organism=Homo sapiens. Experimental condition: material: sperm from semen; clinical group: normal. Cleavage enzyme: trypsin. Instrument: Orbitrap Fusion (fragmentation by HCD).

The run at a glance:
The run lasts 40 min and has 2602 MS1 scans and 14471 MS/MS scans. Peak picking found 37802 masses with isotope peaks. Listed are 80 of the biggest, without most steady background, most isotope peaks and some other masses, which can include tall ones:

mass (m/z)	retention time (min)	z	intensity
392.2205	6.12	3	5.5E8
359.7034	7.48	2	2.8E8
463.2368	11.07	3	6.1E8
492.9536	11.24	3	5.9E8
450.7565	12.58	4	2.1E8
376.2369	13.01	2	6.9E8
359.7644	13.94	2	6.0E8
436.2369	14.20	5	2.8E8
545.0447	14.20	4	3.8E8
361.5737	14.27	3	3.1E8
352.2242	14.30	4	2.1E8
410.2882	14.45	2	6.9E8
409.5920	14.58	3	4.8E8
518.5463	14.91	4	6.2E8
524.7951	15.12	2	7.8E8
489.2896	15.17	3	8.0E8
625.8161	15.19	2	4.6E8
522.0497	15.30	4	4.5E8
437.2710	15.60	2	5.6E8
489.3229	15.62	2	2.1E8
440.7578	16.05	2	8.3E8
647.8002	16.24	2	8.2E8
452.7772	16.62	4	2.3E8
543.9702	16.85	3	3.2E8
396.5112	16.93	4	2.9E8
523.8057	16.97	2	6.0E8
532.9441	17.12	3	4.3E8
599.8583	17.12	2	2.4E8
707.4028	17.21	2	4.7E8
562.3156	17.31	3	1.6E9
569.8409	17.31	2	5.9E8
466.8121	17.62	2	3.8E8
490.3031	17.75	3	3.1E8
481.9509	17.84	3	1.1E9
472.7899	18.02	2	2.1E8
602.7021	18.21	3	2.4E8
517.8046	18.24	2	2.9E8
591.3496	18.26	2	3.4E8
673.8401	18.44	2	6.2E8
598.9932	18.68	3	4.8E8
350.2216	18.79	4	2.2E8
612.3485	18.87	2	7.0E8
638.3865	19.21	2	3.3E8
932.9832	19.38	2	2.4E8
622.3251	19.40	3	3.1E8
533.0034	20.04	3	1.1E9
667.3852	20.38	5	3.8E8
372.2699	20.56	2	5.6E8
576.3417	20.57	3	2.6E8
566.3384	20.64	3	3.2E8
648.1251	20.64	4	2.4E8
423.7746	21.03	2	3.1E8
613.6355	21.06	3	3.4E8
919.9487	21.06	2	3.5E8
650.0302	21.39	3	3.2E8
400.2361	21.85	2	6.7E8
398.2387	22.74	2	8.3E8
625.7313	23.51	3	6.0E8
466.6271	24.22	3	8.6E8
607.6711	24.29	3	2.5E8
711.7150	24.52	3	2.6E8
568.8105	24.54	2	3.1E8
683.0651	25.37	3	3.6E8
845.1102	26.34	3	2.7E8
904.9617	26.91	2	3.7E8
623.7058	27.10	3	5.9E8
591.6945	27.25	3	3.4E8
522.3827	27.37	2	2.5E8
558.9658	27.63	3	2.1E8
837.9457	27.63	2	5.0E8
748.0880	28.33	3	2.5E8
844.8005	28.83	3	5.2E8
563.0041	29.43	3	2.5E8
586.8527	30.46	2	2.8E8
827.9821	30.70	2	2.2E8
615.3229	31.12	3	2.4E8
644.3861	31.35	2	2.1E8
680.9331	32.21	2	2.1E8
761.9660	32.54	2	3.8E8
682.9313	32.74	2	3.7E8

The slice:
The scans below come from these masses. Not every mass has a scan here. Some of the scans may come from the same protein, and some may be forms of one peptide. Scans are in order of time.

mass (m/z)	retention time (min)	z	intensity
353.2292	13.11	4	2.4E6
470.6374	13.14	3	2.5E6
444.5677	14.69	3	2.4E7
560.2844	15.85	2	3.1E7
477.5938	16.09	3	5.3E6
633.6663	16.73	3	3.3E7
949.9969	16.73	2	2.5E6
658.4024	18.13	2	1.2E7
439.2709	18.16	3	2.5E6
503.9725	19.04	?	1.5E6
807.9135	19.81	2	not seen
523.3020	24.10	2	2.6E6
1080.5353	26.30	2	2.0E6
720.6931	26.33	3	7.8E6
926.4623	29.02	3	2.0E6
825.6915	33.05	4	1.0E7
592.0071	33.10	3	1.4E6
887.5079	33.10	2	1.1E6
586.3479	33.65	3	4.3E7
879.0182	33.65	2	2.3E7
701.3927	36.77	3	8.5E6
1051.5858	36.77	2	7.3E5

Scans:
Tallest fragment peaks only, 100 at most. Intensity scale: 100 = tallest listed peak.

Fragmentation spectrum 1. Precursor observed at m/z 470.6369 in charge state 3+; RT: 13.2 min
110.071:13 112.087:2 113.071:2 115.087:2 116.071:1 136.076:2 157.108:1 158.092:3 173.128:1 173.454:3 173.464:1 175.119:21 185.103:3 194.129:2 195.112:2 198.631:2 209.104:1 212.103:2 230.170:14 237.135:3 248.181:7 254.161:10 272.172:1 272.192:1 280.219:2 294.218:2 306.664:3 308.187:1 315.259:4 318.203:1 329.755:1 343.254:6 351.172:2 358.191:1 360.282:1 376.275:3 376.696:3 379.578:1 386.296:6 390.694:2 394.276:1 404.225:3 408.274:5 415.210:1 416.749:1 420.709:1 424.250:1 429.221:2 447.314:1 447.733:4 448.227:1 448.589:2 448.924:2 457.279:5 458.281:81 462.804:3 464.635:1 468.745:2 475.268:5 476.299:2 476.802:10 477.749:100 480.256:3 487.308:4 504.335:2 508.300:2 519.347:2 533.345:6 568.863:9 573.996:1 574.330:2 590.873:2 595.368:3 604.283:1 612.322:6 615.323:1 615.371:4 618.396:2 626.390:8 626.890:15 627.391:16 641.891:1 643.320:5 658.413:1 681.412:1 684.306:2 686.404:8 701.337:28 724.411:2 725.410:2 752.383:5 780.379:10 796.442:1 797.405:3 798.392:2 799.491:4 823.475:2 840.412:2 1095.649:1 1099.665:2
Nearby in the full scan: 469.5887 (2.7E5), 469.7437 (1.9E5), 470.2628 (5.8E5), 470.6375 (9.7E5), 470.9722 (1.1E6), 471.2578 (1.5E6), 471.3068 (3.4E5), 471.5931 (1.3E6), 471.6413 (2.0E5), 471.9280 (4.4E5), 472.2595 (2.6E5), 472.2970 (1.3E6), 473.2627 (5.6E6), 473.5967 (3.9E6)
Top hit: [TMT6plex]-K[TMT6plex]VEHLAVR - fairly high
Interpreted peaks: 110.071 Imm-H, 112.087 Imm-R-NH3, 157.108 y1-H2O, 158.092 y1-NH3, 175.119 y1, 230.170 whole tag, 294.218 b1²⁺, 408.274 b3²⁺, 464.635 precursor-H2O³⁺, 476.802 b4²⁺, 533.345 b5²⁺, 568.863 b6²⁺, 595.368 y5, 618.396 b7²⁺, 724.411 y6, 823.475 y7

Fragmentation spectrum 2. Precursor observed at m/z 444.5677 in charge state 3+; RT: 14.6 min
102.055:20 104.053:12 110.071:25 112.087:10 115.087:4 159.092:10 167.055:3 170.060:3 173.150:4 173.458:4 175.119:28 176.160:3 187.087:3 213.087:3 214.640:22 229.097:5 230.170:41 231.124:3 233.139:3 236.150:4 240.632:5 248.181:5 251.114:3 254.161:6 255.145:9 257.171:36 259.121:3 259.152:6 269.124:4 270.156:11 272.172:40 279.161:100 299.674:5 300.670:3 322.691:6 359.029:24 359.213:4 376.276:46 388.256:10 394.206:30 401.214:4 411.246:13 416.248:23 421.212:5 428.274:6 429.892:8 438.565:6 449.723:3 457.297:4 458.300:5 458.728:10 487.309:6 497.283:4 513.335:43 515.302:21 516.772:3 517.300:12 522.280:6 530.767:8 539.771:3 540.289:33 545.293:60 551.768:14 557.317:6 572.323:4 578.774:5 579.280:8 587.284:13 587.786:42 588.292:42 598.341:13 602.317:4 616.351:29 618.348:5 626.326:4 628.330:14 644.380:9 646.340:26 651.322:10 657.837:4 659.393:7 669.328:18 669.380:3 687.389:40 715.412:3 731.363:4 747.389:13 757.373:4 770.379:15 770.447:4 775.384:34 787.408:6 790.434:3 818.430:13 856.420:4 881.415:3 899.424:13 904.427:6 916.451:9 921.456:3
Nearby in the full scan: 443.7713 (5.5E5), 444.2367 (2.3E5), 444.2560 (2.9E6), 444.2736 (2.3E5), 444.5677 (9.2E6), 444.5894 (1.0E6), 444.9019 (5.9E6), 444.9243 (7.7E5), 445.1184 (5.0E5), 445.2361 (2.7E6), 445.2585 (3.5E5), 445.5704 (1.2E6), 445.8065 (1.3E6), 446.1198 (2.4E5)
Top hit: none found

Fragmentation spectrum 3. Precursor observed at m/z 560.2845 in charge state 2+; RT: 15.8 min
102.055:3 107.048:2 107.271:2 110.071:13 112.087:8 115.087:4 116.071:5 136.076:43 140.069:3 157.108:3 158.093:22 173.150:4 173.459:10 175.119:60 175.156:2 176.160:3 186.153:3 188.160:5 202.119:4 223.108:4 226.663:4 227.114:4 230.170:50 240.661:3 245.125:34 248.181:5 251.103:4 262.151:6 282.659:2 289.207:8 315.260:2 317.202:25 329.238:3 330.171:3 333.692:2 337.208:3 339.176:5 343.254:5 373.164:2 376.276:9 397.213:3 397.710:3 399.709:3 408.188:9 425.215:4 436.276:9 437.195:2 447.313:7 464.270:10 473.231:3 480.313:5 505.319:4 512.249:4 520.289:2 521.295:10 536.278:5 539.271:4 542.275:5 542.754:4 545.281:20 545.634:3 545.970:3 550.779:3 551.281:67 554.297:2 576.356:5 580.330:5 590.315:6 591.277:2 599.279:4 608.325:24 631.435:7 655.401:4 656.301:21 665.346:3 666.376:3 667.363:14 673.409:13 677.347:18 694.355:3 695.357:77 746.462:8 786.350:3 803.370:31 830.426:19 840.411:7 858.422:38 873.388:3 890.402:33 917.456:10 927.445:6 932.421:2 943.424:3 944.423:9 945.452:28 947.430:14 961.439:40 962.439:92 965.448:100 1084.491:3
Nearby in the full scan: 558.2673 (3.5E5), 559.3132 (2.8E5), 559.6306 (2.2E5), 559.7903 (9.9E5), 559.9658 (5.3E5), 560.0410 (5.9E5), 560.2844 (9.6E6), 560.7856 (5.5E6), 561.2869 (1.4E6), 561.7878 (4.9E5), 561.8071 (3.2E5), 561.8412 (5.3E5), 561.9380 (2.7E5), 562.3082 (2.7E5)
Top hit: [TMT6plex]-SFGSSYSR - high
Interpreted peaks: 112.087 Imm-R-NH3, 136.076 Imm-Y, 157.108 y1-H2O, 158.093 y1-NH3, 175.119 y1, 223.108 internal SY-CO, 230.170 whole tag, 245.125 y2-NH3, 251.103 internal SY, 262.151 y2, 289.207 a1, 317.202 b1, 408.188 y3-NH3, 425.215 y3, 436.276 a2, 464.270 b2, 512.249 y4, 521.295 b3, 551.281 precursor-H2O²⁺, 580.330 a4, 590.315 b4-H2O, 599.279 y5, 608.325 b4, 656.301 y6, 667.363 a5, 677.347 b5-H2O, 695.357 b5, 786.350 y7-NH3, 803.370 y7, 830.426 a6, 840.411 b6-H2O, 858.422 b6, 917.456 a7, 927.445 b7-H2O, 945.452 b7

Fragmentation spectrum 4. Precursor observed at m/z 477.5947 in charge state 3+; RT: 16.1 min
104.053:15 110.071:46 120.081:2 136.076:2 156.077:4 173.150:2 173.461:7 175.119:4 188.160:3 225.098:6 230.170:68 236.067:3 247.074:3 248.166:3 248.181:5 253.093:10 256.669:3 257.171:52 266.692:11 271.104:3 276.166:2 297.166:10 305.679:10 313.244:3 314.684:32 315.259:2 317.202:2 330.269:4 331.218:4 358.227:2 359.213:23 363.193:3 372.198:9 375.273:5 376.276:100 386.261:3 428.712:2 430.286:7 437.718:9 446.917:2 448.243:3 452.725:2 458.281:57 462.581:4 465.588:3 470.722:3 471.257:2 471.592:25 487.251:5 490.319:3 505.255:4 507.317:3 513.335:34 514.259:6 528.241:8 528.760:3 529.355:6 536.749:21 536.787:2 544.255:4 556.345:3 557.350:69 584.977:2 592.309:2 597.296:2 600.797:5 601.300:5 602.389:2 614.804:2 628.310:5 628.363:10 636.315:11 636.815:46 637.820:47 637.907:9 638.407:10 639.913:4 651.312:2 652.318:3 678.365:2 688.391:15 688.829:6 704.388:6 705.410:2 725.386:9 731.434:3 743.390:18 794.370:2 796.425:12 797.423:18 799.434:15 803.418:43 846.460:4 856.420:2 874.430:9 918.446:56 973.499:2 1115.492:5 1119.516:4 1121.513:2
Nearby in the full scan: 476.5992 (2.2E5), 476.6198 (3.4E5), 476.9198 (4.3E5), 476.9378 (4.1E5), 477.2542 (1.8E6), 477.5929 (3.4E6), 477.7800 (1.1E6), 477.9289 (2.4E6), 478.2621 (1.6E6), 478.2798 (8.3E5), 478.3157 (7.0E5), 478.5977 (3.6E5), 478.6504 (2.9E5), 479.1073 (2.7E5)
Top hit: [TMT6plex]-EVVMDDHK[TMT6plex] - high
Interpreted peaks: 104.053 Imm-M, 110.071 Imm-H, 225.098 internal DH-CO, 230.170 whole tag, 247.074 internal MD, 253.093 internal DH, 257.171 y2²⁺, 305.679 y3-H2O²⁺, 314.684 y3²⁺, 331.218 a1, 359.213 b1, 363.193 y4-H2O²⁺, 372.198 y4²⁺, 376.276 y1, 428.712 y5-H2O²⁺, 430.286 a2, 437.718 y5²⁺, 458.281 b2, 471.592 precursor-H2O³⁺, 487.251 y6²⁺, 513.335 y2, 529.355 a3, 536.787 y7²⁺, 557.350 b3, 628.363 y3, 688.391 b4, 743.390 y4, 803.418 b5, 856.420 y5-H2O, 874.430 y5, 918.446 b6, 973.499 y6

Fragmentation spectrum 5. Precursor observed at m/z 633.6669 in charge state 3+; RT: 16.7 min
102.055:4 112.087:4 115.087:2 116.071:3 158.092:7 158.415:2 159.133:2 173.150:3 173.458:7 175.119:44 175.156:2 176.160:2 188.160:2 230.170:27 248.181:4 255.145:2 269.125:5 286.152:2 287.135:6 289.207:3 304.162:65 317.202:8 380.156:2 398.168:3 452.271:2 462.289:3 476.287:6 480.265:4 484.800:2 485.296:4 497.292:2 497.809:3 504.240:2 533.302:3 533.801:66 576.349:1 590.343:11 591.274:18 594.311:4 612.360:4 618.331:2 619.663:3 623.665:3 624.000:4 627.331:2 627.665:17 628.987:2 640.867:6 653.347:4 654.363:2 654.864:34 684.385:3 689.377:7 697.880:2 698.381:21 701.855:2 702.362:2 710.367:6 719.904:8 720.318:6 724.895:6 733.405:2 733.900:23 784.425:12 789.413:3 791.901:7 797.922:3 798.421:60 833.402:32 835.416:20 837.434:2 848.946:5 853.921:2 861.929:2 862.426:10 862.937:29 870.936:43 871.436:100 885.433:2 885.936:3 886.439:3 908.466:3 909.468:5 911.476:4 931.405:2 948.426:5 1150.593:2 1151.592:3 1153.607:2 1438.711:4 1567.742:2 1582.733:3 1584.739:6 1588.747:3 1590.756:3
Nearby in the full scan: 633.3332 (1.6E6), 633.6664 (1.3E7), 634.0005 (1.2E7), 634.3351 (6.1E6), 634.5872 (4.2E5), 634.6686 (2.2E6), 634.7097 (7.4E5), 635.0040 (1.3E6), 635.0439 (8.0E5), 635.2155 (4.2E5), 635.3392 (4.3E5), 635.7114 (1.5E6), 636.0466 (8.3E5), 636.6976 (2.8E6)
Top hit: [TMT6plex]-SYNK[TMT6plex]DLESAEER - high
Interpreted peaks: 102.055 Imm-E, 112.087 Imm-R-NH3, 158.092 y1-NH3, 175.119 y1, 230.170 whole tag, 286.152 y2-H2O, 287.135 y2-NH3, 289.207 a1, 304.162 y2, 317.202 b1, 452.271 a2, 476.287 b4²⁺, 480.265 b2, 504.240 y4, 533.801 b5²⁺, 590.343 b6²⁺, 591.274 y5, 594.311 b3, 627.665 precursor-H2O³⁺, 653.347 y9²⁺, 654.864 b7²⁺, 689.377 b8-H2O²⁺, 698.381 b8²⁺, 701.855 y10-NH3²⁺, 702.362 y10-NH3²⁺ 13C, 710.367 y10²⁺, 720.318 y6, 724.895 b9-H2O²⁺, 733.900 b9²⁺, 789.413 b10-H2O²⁺, 791.901 y11²⁺, 798.421 b10²⁺, 833.402 y7, 862.937 b11²⁺, 931.405 y8-NH3, 948.426 y8

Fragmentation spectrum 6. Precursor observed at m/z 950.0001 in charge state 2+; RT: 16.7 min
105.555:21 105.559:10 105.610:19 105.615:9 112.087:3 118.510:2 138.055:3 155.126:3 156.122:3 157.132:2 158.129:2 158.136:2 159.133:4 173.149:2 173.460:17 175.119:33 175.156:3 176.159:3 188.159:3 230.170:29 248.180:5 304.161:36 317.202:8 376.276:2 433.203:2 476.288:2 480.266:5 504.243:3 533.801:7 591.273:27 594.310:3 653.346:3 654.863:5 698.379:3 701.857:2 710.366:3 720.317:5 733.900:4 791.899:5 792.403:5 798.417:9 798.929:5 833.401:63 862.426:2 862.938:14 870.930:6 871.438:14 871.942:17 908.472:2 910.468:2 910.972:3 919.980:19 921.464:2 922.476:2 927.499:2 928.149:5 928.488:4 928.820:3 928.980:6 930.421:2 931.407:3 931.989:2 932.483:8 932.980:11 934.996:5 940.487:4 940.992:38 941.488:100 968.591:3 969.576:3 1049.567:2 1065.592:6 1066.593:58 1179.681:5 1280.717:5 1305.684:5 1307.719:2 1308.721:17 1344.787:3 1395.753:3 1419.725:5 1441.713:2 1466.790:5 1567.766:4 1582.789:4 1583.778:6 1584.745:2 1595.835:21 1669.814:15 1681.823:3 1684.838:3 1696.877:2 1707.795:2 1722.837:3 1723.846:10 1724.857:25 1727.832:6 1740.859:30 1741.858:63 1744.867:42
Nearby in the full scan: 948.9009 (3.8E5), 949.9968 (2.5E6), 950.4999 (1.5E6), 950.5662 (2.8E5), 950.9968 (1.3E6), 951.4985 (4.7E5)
The same neutral mass as scan 5, in a different charge state and at about the same time. The peaks in common include that scan's y2, y4, y5, y6, y7, y9²⁺, y10²⁺ and y11²⁺.
Top hit: [TMT6plex]-SYNK[TMT6plex]DLESAEER - high
Interpreted peaks: 112.087 Imm-R-NH3, 175.119 y1, 230.170 whole tag, 304.161 y2, 317.202 b1, 433.203 y3, 480.266 b2, 504.243 y4, 591.273 y5, 594.310 b3, 653.346 y9²⁺, 654.863 b7²⁺, 698.379 b8²⁺, 701.857 y10-NH3²⁺, 710.366 y10²⁺, 720.317 y6, 733.900 b9²⁺, 791.899 y11²⁺, 792.403 y11²⁺ 13C, 798.417 b10²⁺, 833.401 y7, 862.938 b11²⁺, 930.421 y8-H2O, 931.407 y8-NH3, 940.992 precursor-H2O²⁺, 941.488 precursor-NH3²⁺, 1049.567 b5-NH3, 1066.593 b5, 1179.681 b6, 1280.717 a7, 1305.684 y9, 1308.721 b7, 1395.753 b8, 1419.725 y10, 1466.790 b9, 1582.789 y11, 1583.778 y11 13C, 1595.835 b10

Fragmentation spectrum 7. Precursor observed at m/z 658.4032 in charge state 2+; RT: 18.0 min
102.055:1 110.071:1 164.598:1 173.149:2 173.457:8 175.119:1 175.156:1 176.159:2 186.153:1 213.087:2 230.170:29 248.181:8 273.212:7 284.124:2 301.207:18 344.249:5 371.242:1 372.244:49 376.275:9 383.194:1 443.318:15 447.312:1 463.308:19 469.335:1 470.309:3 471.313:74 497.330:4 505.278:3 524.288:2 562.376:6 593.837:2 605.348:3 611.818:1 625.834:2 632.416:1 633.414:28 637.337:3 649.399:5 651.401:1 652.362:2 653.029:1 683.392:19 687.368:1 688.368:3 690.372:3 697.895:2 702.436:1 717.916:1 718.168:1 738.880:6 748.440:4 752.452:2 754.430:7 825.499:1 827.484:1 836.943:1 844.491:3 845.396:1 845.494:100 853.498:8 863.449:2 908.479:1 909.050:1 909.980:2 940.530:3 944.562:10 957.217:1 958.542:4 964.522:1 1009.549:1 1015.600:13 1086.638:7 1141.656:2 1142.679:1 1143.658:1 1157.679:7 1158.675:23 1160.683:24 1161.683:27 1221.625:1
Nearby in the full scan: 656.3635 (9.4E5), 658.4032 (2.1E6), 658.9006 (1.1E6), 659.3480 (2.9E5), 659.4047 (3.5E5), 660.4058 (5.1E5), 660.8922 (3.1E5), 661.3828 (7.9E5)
Top hit: [TMT6plex]-AAVPDAVSK[TMT6plex] - high
Interpreted peaks: 213.087 internal PD, 230.170 whole tag, 273.212 a1, 284.124 internal PDA, 301.207 b1, 344.249 a2, 372.244 b2, 376.275 y1, 383.194 internal AVPD, 443.318 a3, 463.308 y2, 471.313 b3, 562.376 y3, 633.414 y4, 649.399 precursor-H2O²⁺, 683.392 b5, 748.440 y5, 754.430 b6, 825.499 a7, 827.484 y6-H2O, 845.494 y6, 853.498 b7, 940.530 b8, 944.562 y7, 1015.600 y8

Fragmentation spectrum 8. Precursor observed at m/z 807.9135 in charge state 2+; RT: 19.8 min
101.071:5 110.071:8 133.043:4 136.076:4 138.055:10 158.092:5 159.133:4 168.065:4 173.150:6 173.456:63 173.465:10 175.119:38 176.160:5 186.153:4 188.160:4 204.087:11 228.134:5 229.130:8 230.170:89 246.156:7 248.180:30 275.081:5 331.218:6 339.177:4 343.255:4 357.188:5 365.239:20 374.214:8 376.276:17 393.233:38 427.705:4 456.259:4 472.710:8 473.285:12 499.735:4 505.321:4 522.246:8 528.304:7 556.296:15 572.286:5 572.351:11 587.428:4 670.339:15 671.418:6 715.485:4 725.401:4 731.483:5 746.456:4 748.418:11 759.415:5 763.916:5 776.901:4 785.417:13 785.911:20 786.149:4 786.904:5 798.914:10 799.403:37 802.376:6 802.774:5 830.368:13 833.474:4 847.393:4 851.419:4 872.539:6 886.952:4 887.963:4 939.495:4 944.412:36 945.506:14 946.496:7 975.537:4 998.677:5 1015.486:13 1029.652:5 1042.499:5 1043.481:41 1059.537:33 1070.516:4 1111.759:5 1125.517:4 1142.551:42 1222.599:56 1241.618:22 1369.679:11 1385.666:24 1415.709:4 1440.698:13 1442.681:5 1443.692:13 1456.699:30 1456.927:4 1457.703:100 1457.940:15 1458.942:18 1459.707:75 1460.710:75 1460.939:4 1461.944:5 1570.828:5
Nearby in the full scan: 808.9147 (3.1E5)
Top hit: [TMT6plex]-YYNC[Carbamidomethyl]NVVVQAR - high
Interpreted peaks: 101.071 Imm-Q, 133.043 Imm-C(cam), 136.076 Imm-Y, 158.092 y1-NH3, 175.119 y1, 229.130 y2-NH3, 230.170 whole tag, 246.156 y2, 357.188 y3-NH3, 365.239 a1, 374.214 y3, 393.233 b1, 456.259 y4-NH3, 473.285 y4, 528.304 a2, 556.296 b2, 572.351 y5, 670.339 b3, 671.418 y6, 798.914 precursor-H2O²⁺, 799.403 precursor-NH3²⁺, 802.376 a4, 830.368 b4, 944.412 b5, 1015.486 a6, 1043.481 b6, 1059.537 y9, 1125.517 b7-NH3, 1142.551 b7, 1222.599 y10, 1241.618 b8, 1369.679 b9

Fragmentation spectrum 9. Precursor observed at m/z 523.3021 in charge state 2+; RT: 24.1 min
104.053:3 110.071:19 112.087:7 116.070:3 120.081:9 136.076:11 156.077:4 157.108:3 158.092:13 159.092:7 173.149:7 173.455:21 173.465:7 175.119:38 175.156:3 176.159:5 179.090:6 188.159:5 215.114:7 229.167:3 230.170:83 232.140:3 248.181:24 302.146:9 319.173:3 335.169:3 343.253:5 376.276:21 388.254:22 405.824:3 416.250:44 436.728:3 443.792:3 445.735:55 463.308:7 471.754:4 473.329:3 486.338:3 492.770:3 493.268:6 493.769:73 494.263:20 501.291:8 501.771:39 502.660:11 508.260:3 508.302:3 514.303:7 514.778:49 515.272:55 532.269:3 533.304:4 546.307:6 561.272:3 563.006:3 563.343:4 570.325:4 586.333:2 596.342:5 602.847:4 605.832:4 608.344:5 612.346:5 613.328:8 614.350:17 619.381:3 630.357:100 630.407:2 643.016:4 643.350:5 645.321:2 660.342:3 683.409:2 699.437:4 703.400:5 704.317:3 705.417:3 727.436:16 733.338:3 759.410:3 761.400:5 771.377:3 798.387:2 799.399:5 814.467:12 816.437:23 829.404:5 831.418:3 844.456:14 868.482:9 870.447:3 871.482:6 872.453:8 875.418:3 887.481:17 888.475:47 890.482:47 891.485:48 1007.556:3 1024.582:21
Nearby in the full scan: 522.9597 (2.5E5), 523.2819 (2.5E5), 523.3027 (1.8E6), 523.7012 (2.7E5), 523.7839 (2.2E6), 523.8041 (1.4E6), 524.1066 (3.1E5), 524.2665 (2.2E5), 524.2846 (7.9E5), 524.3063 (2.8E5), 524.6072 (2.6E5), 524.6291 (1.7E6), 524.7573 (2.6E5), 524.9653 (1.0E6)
Top hit: [TMT6plex]-WPTLSGR - high
Interpreted peaks: 112.087 Imm-R-NH3, 157.108 y1-H2O, 158.092 y1-NH3, 159.092 Imm-W, 175.119 y1, 215.114 y2-NH3, 230.170 whole tag, 232.140 y2, 302.146 y3-NH3, 319.173 y3, 388.254 a1, 416.250 b1, 514.303 precursor-H2O²⁺, 533.304 y5, 596.342 b3-H2O, 612.346 y6-H2O, 613.328 y6-NH3, 614.350 b3, 630.357 y6, 699.437 a4, 727.436 b4, 814.467 b5, 871.482 b6

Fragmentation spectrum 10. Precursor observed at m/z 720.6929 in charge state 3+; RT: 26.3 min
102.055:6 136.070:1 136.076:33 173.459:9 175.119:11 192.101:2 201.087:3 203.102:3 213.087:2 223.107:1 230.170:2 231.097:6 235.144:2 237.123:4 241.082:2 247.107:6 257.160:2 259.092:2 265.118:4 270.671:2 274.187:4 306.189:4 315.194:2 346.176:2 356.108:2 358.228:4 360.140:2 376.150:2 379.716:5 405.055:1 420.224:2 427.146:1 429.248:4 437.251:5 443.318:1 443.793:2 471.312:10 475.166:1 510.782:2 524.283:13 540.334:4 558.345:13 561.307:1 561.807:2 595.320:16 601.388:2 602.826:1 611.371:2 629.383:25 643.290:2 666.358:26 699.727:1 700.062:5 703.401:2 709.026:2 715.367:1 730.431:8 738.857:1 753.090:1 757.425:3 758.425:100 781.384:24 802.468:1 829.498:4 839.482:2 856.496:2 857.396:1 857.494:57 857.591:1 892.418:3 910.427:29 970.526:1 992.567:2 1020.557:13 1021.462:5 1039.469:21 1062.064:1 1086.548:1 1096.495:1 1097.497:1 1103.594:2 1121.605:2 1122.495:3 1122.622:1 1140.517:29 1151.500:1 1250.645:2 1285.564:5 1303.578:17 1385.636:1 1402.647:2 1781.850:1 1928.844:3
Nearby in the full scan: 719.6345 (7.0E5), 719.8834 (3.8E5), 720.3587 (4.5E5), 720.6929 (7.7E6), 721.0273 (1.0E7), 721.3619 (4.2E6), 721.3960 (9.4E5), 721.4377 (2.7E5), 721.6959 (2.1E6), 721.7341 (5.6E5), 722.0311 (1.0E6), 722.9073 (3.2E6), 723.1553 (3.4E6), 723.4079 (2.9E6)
Top hit: [TMT6plex]-GAISAEVYTEEDAASYVR - high
Interpreted peaks: 102.055 Imm-E, 136.076 Imm-Y, 175.119 y1, 201.087 internal AE, 203.102 internal TE-CO, 213.087 internal TE-H2O, 230.170 whole tag, 231.097 internal TE, 237.123 internal YT-CO, 241.082 internal EE-H2O, 247.107 internal YT-H2O, 257.160 y2-NH3, 259.092 internal EE, 265.118 internal YT, 274.187 y2, 358.228 b2, 360.140 internal TEE, 420.224 y3-NH3, 437.251 y3, 443.318 a3, 471.312 b3, 475.166 internal TEED, 524.283 y4, 540.334 b4-H2O, 558.345 b4, 595.320 y5, 601.388 a5, 611.371 b5-H2O, 629.383 b5, 643.290 y11-H2O²⁺, 666.358 y6, 730.431 a6, 758.425 b6, 781.384 y7, 829.498 a7, 839.482 b7-H2O, 857.494 b7, 892.418 y8-H2O, 910.427 y8, 992.567 a8, 1020.557 b8, 1021.462 y9-H2O, 1039.469 y9, 1103.594 b9-H2O, 1121.605 b9, 1140.517 y10, 1250.645 b10, 1285.564 y11-H2O, 1303.578 y11, 1402.647 y12

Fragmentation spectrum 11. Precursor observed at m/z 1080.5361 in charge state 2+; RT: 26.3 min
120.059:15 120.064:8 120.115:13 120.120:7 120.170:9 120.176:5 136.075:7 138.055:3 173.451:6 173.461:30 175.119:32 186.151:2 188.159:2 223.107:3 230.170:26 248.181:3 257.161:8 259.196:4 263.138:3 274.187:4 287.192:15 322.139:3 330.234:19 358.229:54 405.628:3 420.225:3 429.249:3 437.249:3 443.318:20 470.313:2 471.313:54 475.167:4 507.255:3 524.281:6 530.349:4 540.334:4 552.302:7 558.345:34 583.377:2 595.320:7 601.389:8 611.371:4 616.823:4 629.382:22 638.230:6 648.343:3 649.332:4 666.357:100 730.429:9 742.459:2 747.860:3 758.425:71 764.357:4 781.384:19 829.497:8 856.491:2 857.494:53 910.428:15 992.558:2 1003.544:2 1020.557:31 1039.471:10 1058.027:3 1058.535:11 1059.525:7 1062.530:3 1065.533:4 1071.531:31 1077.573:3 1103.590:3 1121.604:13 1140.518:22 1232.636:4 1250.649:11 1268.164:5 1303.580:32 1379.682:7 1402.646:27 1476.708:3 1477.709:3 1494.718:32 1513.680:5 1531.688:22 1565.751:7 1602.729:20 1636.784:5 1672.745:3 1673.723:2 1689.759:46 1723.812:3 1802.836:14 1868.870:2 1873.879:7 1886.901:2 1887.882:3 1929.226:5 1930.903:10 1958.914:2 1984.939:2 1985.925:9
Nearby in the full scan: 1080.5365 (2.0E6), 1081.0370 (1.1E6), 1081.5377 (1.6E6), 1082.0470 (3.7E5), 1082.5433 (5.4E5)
The same neutral mass as scan 10, at another charge and at about the same time. Shared peaks include scan 10's y5, y6, y7, y8, y9, y10, y11 and y12.
Top hit: [TMT6plex]-GAISAEVYTEEDAASYVR - high
Interpreted peaks: 136.075 Imm-Y, 175.119 y1, 230.170 whole tag, 257.161 y2-NH3, 259.196 a1, 263.138 internal VY, 274.187 y2, 287.192 b1, 322.139 internal ASY, 330.234 a2, 358.229 b2, 420.225 y3-NH3, 437.249 y3, 443.318 a3, 471.313 b3, 475.167 internal TEED, 507.255 y4-NH3, 524.281 y4, 530.349 a4, 540.334 b4-H2O, 558.345 b4, 595.320 y5, 601.389 a5, 611.371 b5-H2O, 629.382 b5, 648.343 y6-H2O, 649.332 y6-NH3, 666.357 y6, 730.429 a6, 758.425 b6, 764.357 y7-NH3, 781.384 y7, 829.497 a7, 857.494 b7, 910.428 y8, 992.558 a8, 1020.557 b8, 1039.471 y9, 1071.531 precursor-H2O²⁺, 1103.590 b9-H2O, 1121.604 b9, 1140.518 y10, 1232.636 b10-H2O, 1250.649 b10, 1303.580 y11, 1379.682 b11, 1402.646 y12, 1476.708 b12-H2O, 1477.709 b12-H2O 13C, 1494.718 b12, 1513.680 y13-H2O, 1531.688 y13, 1565.751 b13, 1602.729 y14, 1636.784 b14, 1672.745 y15-NH3, 1689.759 y15, 1723.812 b15, 1802.836 y16, 1868.870 b16-H2O, 1873.879 y17, 1886.901 b16

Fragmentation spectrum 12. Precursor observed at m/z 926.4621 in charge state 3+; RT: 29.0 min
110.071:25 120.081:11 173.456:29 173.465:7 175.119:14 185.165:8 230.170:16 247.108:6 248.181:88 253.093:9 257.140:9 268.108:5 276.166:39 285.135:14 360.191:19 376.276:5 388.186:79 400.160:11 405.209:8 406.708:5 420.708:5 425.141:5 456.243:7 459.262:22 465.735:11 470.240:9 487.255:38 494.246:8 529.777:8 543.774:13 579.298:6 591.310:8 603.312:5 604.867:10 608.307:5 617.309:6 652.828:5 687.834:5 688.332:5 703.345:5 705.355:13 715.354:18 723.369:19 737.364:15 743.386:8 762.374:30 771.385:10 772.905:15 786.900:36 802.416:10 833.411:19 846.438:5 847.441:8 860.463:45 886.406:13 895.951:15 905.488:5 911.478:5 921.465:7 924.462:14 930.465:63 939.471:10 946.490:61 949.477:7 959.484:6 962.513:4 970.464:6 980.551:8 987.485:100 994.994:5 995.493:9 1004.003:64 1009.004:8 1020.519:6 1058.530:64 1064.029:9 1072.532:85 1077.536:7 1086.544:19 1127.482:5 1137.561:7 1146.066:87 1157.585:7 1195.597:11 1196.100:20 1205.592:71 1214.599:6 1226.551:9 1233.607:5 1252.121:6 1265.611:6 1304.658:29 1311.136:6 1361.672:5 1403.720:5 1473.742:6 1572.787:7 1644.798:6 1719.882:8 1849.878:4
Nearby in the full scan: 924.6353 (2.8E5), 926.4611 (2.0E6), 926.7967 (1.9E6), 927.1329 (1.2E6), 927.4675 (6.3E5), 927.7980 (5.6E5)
Top hit: [TMT6plex]-Q[Ammonia-loss]YLVFHDGDSVVFAGPAGNSVETR - medium
Interpreted peaks: 110.071 Imm-H, 120.081 Imm-F, 175.119 y1, 230.170 whole tag, 253.093 internal HD, 257.140 internal FH-CO, 276.166 y2, 285.135 internal FH, 388.186 y3-NH3, 400.160 internal FHD, 405.209 y3, 425.141 internal HDGD, 465.735 y9²⁺, 487.255 y4-NH3, 494.246 y10²⁺, 591.310 y5, 652.828 y13²⁺, 687.834 b10²⁺, 688.332 y6-NH3, 705.355 y6, 737.364 b11²⁺, 762.374 y7, 786.900 b12²⁺, 833.411 y8, 895.951 b14²⁺, 924.462 b15²⁺, 930.465 y9, 970.464 y10-NH3, 987.485 y10, 1058.530 y11, 1137.561 b20²⁺, 1205.592 y12, 1304.658 y13, 1403.720 y14, 1572.787 b12, 1644.798 y17-H2O

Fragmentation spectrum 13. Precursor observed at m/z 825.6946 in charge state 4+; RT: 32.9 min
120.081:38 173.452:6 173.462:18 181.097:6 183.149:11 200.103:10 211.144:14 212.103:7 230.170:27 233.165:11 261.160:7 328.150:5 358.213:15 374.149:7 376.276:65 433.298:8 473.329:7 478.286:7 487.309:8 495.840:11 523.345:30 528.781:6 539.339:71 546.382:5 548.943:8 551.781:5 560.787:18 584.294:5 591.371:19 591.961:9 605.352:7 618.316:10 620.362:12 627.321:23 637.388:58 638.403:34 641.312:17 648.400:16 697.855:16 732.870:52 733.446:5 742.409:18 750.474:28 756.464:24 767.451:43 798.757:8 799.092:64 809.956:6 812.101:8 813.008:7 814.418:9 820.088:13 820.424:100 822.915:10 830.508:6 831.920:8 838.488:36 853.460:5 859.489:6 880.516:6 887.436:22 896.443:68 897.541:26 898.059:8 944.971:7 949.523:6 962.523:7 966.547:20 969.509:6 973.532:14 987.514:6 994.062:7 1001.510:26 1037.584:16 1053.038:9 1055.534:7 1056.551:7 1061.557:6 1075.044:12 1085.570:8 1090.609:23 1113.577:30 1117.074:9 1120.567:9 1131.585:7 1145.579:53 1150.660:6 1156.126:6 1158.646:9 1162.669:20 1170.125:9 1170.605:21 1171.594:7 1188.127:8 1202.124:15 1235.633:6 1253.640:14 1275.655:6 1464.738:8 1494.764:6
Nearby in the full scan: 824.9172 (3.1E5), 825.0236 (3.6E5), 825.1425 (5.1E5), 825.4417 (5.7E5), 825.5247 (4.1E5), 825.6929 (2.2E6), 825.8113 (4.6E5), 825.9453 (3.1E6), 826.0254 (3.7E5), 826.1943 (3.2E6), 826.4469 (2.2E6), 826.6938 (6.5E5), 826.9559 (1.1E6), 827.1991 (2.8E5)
Top hit: [TMT6plex]-TFIGPGGNM[Oxidation]PGYLRPETAQGIFLNFK[TMT6plex] - high
Interpreted peaks: 120.081 Imm-F, 212.103 internal GPG, 230.170 whole tag, 328.150 internal PET, 376.276 y1, 478.286 b2, 523.345 y2, 591.371 b3, 620.362 y3-NH3, 637.388 y3, 733.446 y4-NH3, 750.474 y4, 859.489 b7, 880.516 y5-NH3, 897.541 y5, 973.532 b8, 1053.038 b18²⁺, 1090.609 y17²⁺, 1117.074 b19²⁺, 1120.567 b9, 1145.579 b20²⁺, 1202.124 b21²⁺, 1275.655 b22²⁺

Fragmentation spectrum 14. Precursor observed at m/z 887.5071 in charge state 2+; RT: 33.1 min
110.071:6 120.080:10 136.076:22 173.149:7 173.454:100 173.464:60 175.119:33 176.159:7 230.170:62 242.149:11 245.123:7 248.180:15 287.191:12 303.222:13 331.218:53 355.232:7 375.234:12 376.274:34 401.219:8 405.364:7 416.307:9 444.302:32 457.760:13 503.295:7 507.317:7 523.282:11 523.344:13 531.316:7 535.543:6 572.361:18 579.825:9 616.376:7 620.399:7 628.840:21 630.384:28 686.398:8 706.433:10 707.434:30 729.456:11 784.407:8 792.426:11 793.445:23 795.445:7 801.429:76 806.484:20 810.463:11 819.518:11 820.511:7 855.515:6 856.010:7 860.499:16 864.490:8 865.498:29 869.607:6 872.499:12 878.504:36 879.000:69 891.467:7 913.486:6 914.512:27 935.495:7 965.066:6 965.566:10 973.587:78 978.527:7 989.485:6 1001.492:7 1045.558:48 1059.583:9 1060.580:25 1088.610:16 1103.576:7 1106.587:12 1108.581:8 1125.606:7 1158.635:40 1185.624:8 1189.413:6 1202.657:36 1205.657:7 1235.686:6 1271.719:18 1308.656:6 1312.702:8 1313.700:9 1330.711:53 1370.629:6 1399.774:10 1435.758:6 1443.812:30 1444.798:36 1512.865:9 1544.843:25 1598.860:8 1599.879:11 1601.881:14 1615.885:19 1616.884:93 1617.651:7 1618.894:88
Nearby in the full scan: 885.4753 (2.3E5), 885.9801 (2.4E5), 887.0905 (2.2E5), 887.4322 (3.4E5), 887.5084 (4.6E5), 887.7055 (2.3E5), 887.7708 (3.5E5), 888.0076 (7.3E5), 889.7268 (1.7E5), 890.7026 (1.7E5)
Top hit: [TMT6plex]-TIQNDIMLLQLSR - high
Interpreted peaks: 175.119 y1, 230.170 whole tag, 242.149 internal IQ, 245.123 y2-NH3, 303.222 a1, 331.218 b1, 355.232 internal LLQ, 375.234 y3, 416.307 a2, 444.302 b2, 503.295 y4, 572.361 b3, 616.376 y5, 686.398 b4, 729.456 y6, 784.407 b5-NH3, 801.429 b5, 860.499 y7, 878.504 precursor-H2O²⁺, 879.000 precursor-NH3²⁺, 914.512 b6, 973.587 y8, 1045.558 b7, 1088.610 y9, 1158.635 b8, 1185.624 y10-NH3, 1202.657 y10, 1271.719 b9, 1312.702 y11-H2O, 1313.700 y11-NH3, 1330.711 y11, 1399.774 b10, 1443.812 y12, 1512.865 b11, 1599.879 b12

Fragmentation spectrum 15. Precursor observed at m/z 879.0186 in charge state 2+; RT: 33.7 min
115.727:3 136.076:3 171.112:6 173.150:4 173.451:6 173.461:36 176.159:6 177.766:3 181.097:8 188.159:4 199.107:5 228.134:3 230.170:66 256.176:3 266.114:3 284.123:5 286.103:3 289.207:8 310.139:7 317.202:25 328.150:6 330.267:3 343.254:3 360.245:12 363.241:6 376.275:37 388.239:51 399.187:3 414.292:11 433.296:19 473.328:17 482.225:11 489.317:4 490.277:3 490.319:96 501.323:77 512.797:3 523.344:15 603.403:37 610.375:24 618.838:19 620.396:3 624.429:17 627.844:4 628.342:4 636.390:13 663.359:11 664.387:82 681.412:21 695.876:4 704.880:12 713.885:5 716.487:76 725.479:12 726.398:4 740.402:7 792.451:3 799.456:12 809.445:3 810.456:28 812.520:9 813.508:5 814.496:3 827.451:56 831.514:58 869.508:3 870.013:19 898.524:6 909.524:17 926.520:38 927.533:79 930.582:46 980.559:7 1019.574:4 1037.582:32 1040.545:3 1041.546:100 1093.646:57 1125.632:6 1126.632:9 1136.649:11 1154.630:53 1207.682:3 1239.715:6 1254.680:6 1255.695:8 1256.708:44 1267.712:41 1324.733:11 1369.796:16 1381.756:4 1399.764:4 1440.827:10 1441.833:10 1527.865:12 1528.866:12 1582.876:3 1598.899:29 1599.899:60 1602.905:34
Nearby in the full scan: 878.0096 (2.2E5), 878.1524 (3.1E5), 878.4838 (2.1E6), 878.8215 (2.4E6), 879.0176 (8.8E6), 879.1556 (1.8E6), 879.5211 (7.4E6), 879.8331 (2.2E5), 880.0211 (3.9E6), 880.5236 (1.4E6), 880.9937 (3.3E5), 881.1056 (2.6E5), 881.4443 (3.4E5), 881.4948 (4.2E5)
Top hit: [TMT6plex]-SALYYVDLIGGK[TMT6plex] - high
Interpreted peaks: 136.076 Imm-Y, 171.112 internal IG, 228.134 internal IGG, 230.170 whole tag, 289.207 a1, 317.202 b1, 360.245 a2, 376.275 y1, 388.239 b2, 433.296 y2, 473.328 a3, 490.319 y3, 501.323 b3, 603.403 y4, 636.390 a4, 664.387 b4, 716.487 y5, 799.456 a5, 809.445 b5-H2O, 813.508 y6-H2O, 827.451 b5, 831.514 y6, 870.013 precursor-H2O²⁺, 898.524 a6, 926.520 b6, 930.582 y7, 1041.546 b7, 1093.646 y8, 1126.632 a8, 1154.630 b8, 1239.715 a9, 1256.708 y9, 1267.712 b9, 1324.733 b10, 1369.796 y10, 1381.756 b11, 1440.827 y11, 1441.833 y11 13C
Another precursor seems to contribute: [TMT6plex]-LAPITSDPTEATAVGAVEASFK[TMT6plex] [z=3] - 414.292 b2, 523.344 y2, 610.375 y3, 624.429 b4, 681.412 y4, 725.479 b5, 810.456 y5, 909.524 y6, 927.533 b7, 980.559 y7, 1037.582 y8, 1125.632 b9, 1136.649 y9, 1207.682 y10, 1254.680 b10

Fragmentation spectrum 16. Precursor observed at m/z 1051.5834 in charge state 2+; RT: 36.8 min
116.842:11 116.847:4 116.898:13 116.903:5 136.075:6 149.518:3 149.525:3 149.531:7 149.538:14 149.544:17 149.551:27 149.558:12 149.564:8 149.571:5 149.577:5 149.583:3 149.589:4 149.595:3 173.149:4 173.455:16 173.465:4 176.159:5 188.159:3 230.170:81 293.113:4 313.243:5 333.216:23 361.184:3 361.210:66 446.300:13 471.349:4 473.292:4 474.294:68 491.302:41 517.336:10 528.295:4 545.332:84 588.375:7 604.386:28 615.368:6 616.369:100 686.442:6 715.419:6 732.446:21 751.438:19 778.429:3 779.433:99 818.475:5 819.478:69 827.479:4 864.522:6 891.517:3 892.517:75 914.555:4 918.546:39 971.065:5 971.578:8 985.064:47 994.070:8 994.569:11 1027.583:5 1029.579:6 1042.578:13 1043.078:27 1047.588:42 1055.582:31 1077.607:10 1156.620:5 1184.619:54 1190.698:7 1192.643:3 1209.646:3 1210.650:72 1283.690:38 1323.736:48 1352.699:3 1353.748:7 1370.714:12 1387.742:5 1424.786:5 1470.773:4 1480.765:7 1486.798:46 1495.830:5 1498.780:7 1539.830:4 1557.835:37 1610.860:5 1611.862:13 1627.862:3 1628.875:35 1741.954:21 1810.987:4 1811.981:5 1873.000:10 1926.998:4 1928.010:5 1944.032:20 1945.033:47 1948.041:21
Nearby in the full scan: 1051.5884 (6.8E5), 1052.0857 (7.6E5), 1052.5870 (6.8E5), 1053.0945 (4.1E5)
Top hit: [TMT6plex]-MLAAYLYEVSQLK[TMT6plex]D - high
Interpreted peaks: 136.075 Imm-Y, 230.170 whole tag, 293.113 internal YE, 333.216 a1, 361.210 b1, 446.300 a2, 471.349 internal LK[TMT6plex], 473.292 y2-H2O, 474.294 b2, 491.302 y2, 517.336 a3, 545.332 b3, 588.375 a4, 604.386 y3, 616.369 b4, 686.442 internal SQLK[TMT6plex], 715.419 y4-NH3, 732.446 y4, 751.438 a5, 779.433 b5, 819.478 y5, 864.522 a6, 892.517 b6, 918.546 y6, 985.064 b13²⁺, 1027.583 a7, 1029.579 y7-H2O, 1042.578 precursor-H2O²⁺, 1043.078 precursor-NH3²⁺, 1047.588 y7, 1055.582 b7, 1156.620 a8, 1184.619 b8, 1192.643 y8-H2O, 1210.650 y8, 1283.690 b9, 1323.736 y9, 1352.699 b10-H2O, 1370.714 b10, 1480.765 b11-H2O, 1486.798 y10, 1498.780 b11, 1539.830 y11-H2O, 1557.835 y11, 1610.860 y12-H2O, 1611.862 b12, 1628.875 y12, 1741.954 y13

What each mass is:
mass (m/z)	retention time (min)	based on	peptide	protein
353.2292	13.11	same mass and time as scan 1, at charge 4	[TMT6plex]-K[TMT6plex]VEHLAVR	RANBP2 (or a close relative)
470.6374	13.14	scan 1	[TMT6plex]-K[TMT6plex]VEHLAVR	RANBP2 (or a close relative)
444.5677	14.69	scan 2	unknown	-
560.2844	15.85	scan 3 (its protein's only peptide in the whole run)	[TMT6plex]-SFGSSYSR	SPMIP8 (rests on one peptide)
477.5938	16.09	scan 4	[TMT6plex]-EVVMDDHK[TMT6plex]	ATP1A4
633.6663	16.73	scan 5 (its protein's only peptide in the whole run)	[TMT6plex]-SYNK[TMT6plex]DLESAEER	PSMD3 (rests on one peptide)
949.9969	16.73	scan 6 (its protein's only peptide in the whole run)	[TMT6plex]-SYNK[TMT6plex]DLESAEER	PSMD3 (rests on one peptide)
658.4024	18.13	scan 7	[TMT6plex]-AAVPDAVSK[TMT6plex]	ATP1A4
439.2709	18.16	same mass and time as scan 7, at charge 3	[TMT6plex]-AAVPDAVSK[TMT6plex]	ATP1A4
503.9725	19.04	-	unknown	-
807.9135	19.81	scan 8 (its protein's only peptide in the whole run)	[TMT6plex]-YYNC[Carbamidomethyl]NVVVQAR	THSD4 (rests on one peptide)
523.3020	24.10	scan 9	[TMT6plex]-WPTLSGR	AAAS
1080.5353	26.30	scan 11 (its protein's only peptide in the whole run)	[TMT6plex]-GAISAEVYTEEDAASYVR	PRKAR1A (rests on one peptide)
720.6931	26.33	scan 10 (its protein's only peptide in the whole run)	[TMT6plex]-GAISAEVYTEEDAASYVR	PRKAR1A (rests on one peptide)
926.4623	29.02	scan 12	[TMT6plex]-Q[Ammonia-loss]YLVFHDGDSVVFAGPAGNSVETR (uncertain)	APEH, if the peptide is right
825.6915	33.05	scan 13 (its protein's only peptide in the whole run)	[TMT6plex]-TFIGPGGNM[Oxidation]PGYLRPETAQGIFLNFK[TMT6plex]	GARS1 (rests on one peptide)
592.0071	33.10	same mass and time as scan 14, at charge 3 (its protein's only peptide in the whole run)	[TMT6plex]-TIQNDIMLLQLSR	CTSG (rests on one peptide)
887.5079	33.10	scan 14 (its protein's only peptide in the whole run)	[TMT6plex]-TIQNDIMLLQLSR	CTSG (rests on one peptide)
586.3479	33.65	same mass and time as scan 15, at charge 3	[TMT6plex]-SALYYVDLIGGK[TMT6plex]	APEH
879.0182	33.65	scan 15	[TMT6plex]-SALYYVDLIGGK[TMT6plex]	APEH
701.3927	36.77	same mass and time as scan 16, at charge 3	[TMT6plex]-MLAAYLYEVSQLK[TMT6plex]D	CNDP2
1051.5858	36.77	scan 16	[TMT6plex]-MLAAYLYEVSQLK[TMT6plex]D	CNDP2

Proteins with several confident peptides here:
- Scans 4 and 7: 2 peptides of Sodium/potassium-transporting ATPase subunit alpha-4 (ATP1A4, Q13733). These scans cover residues 46-53 and 603-611 of its 1029 residues.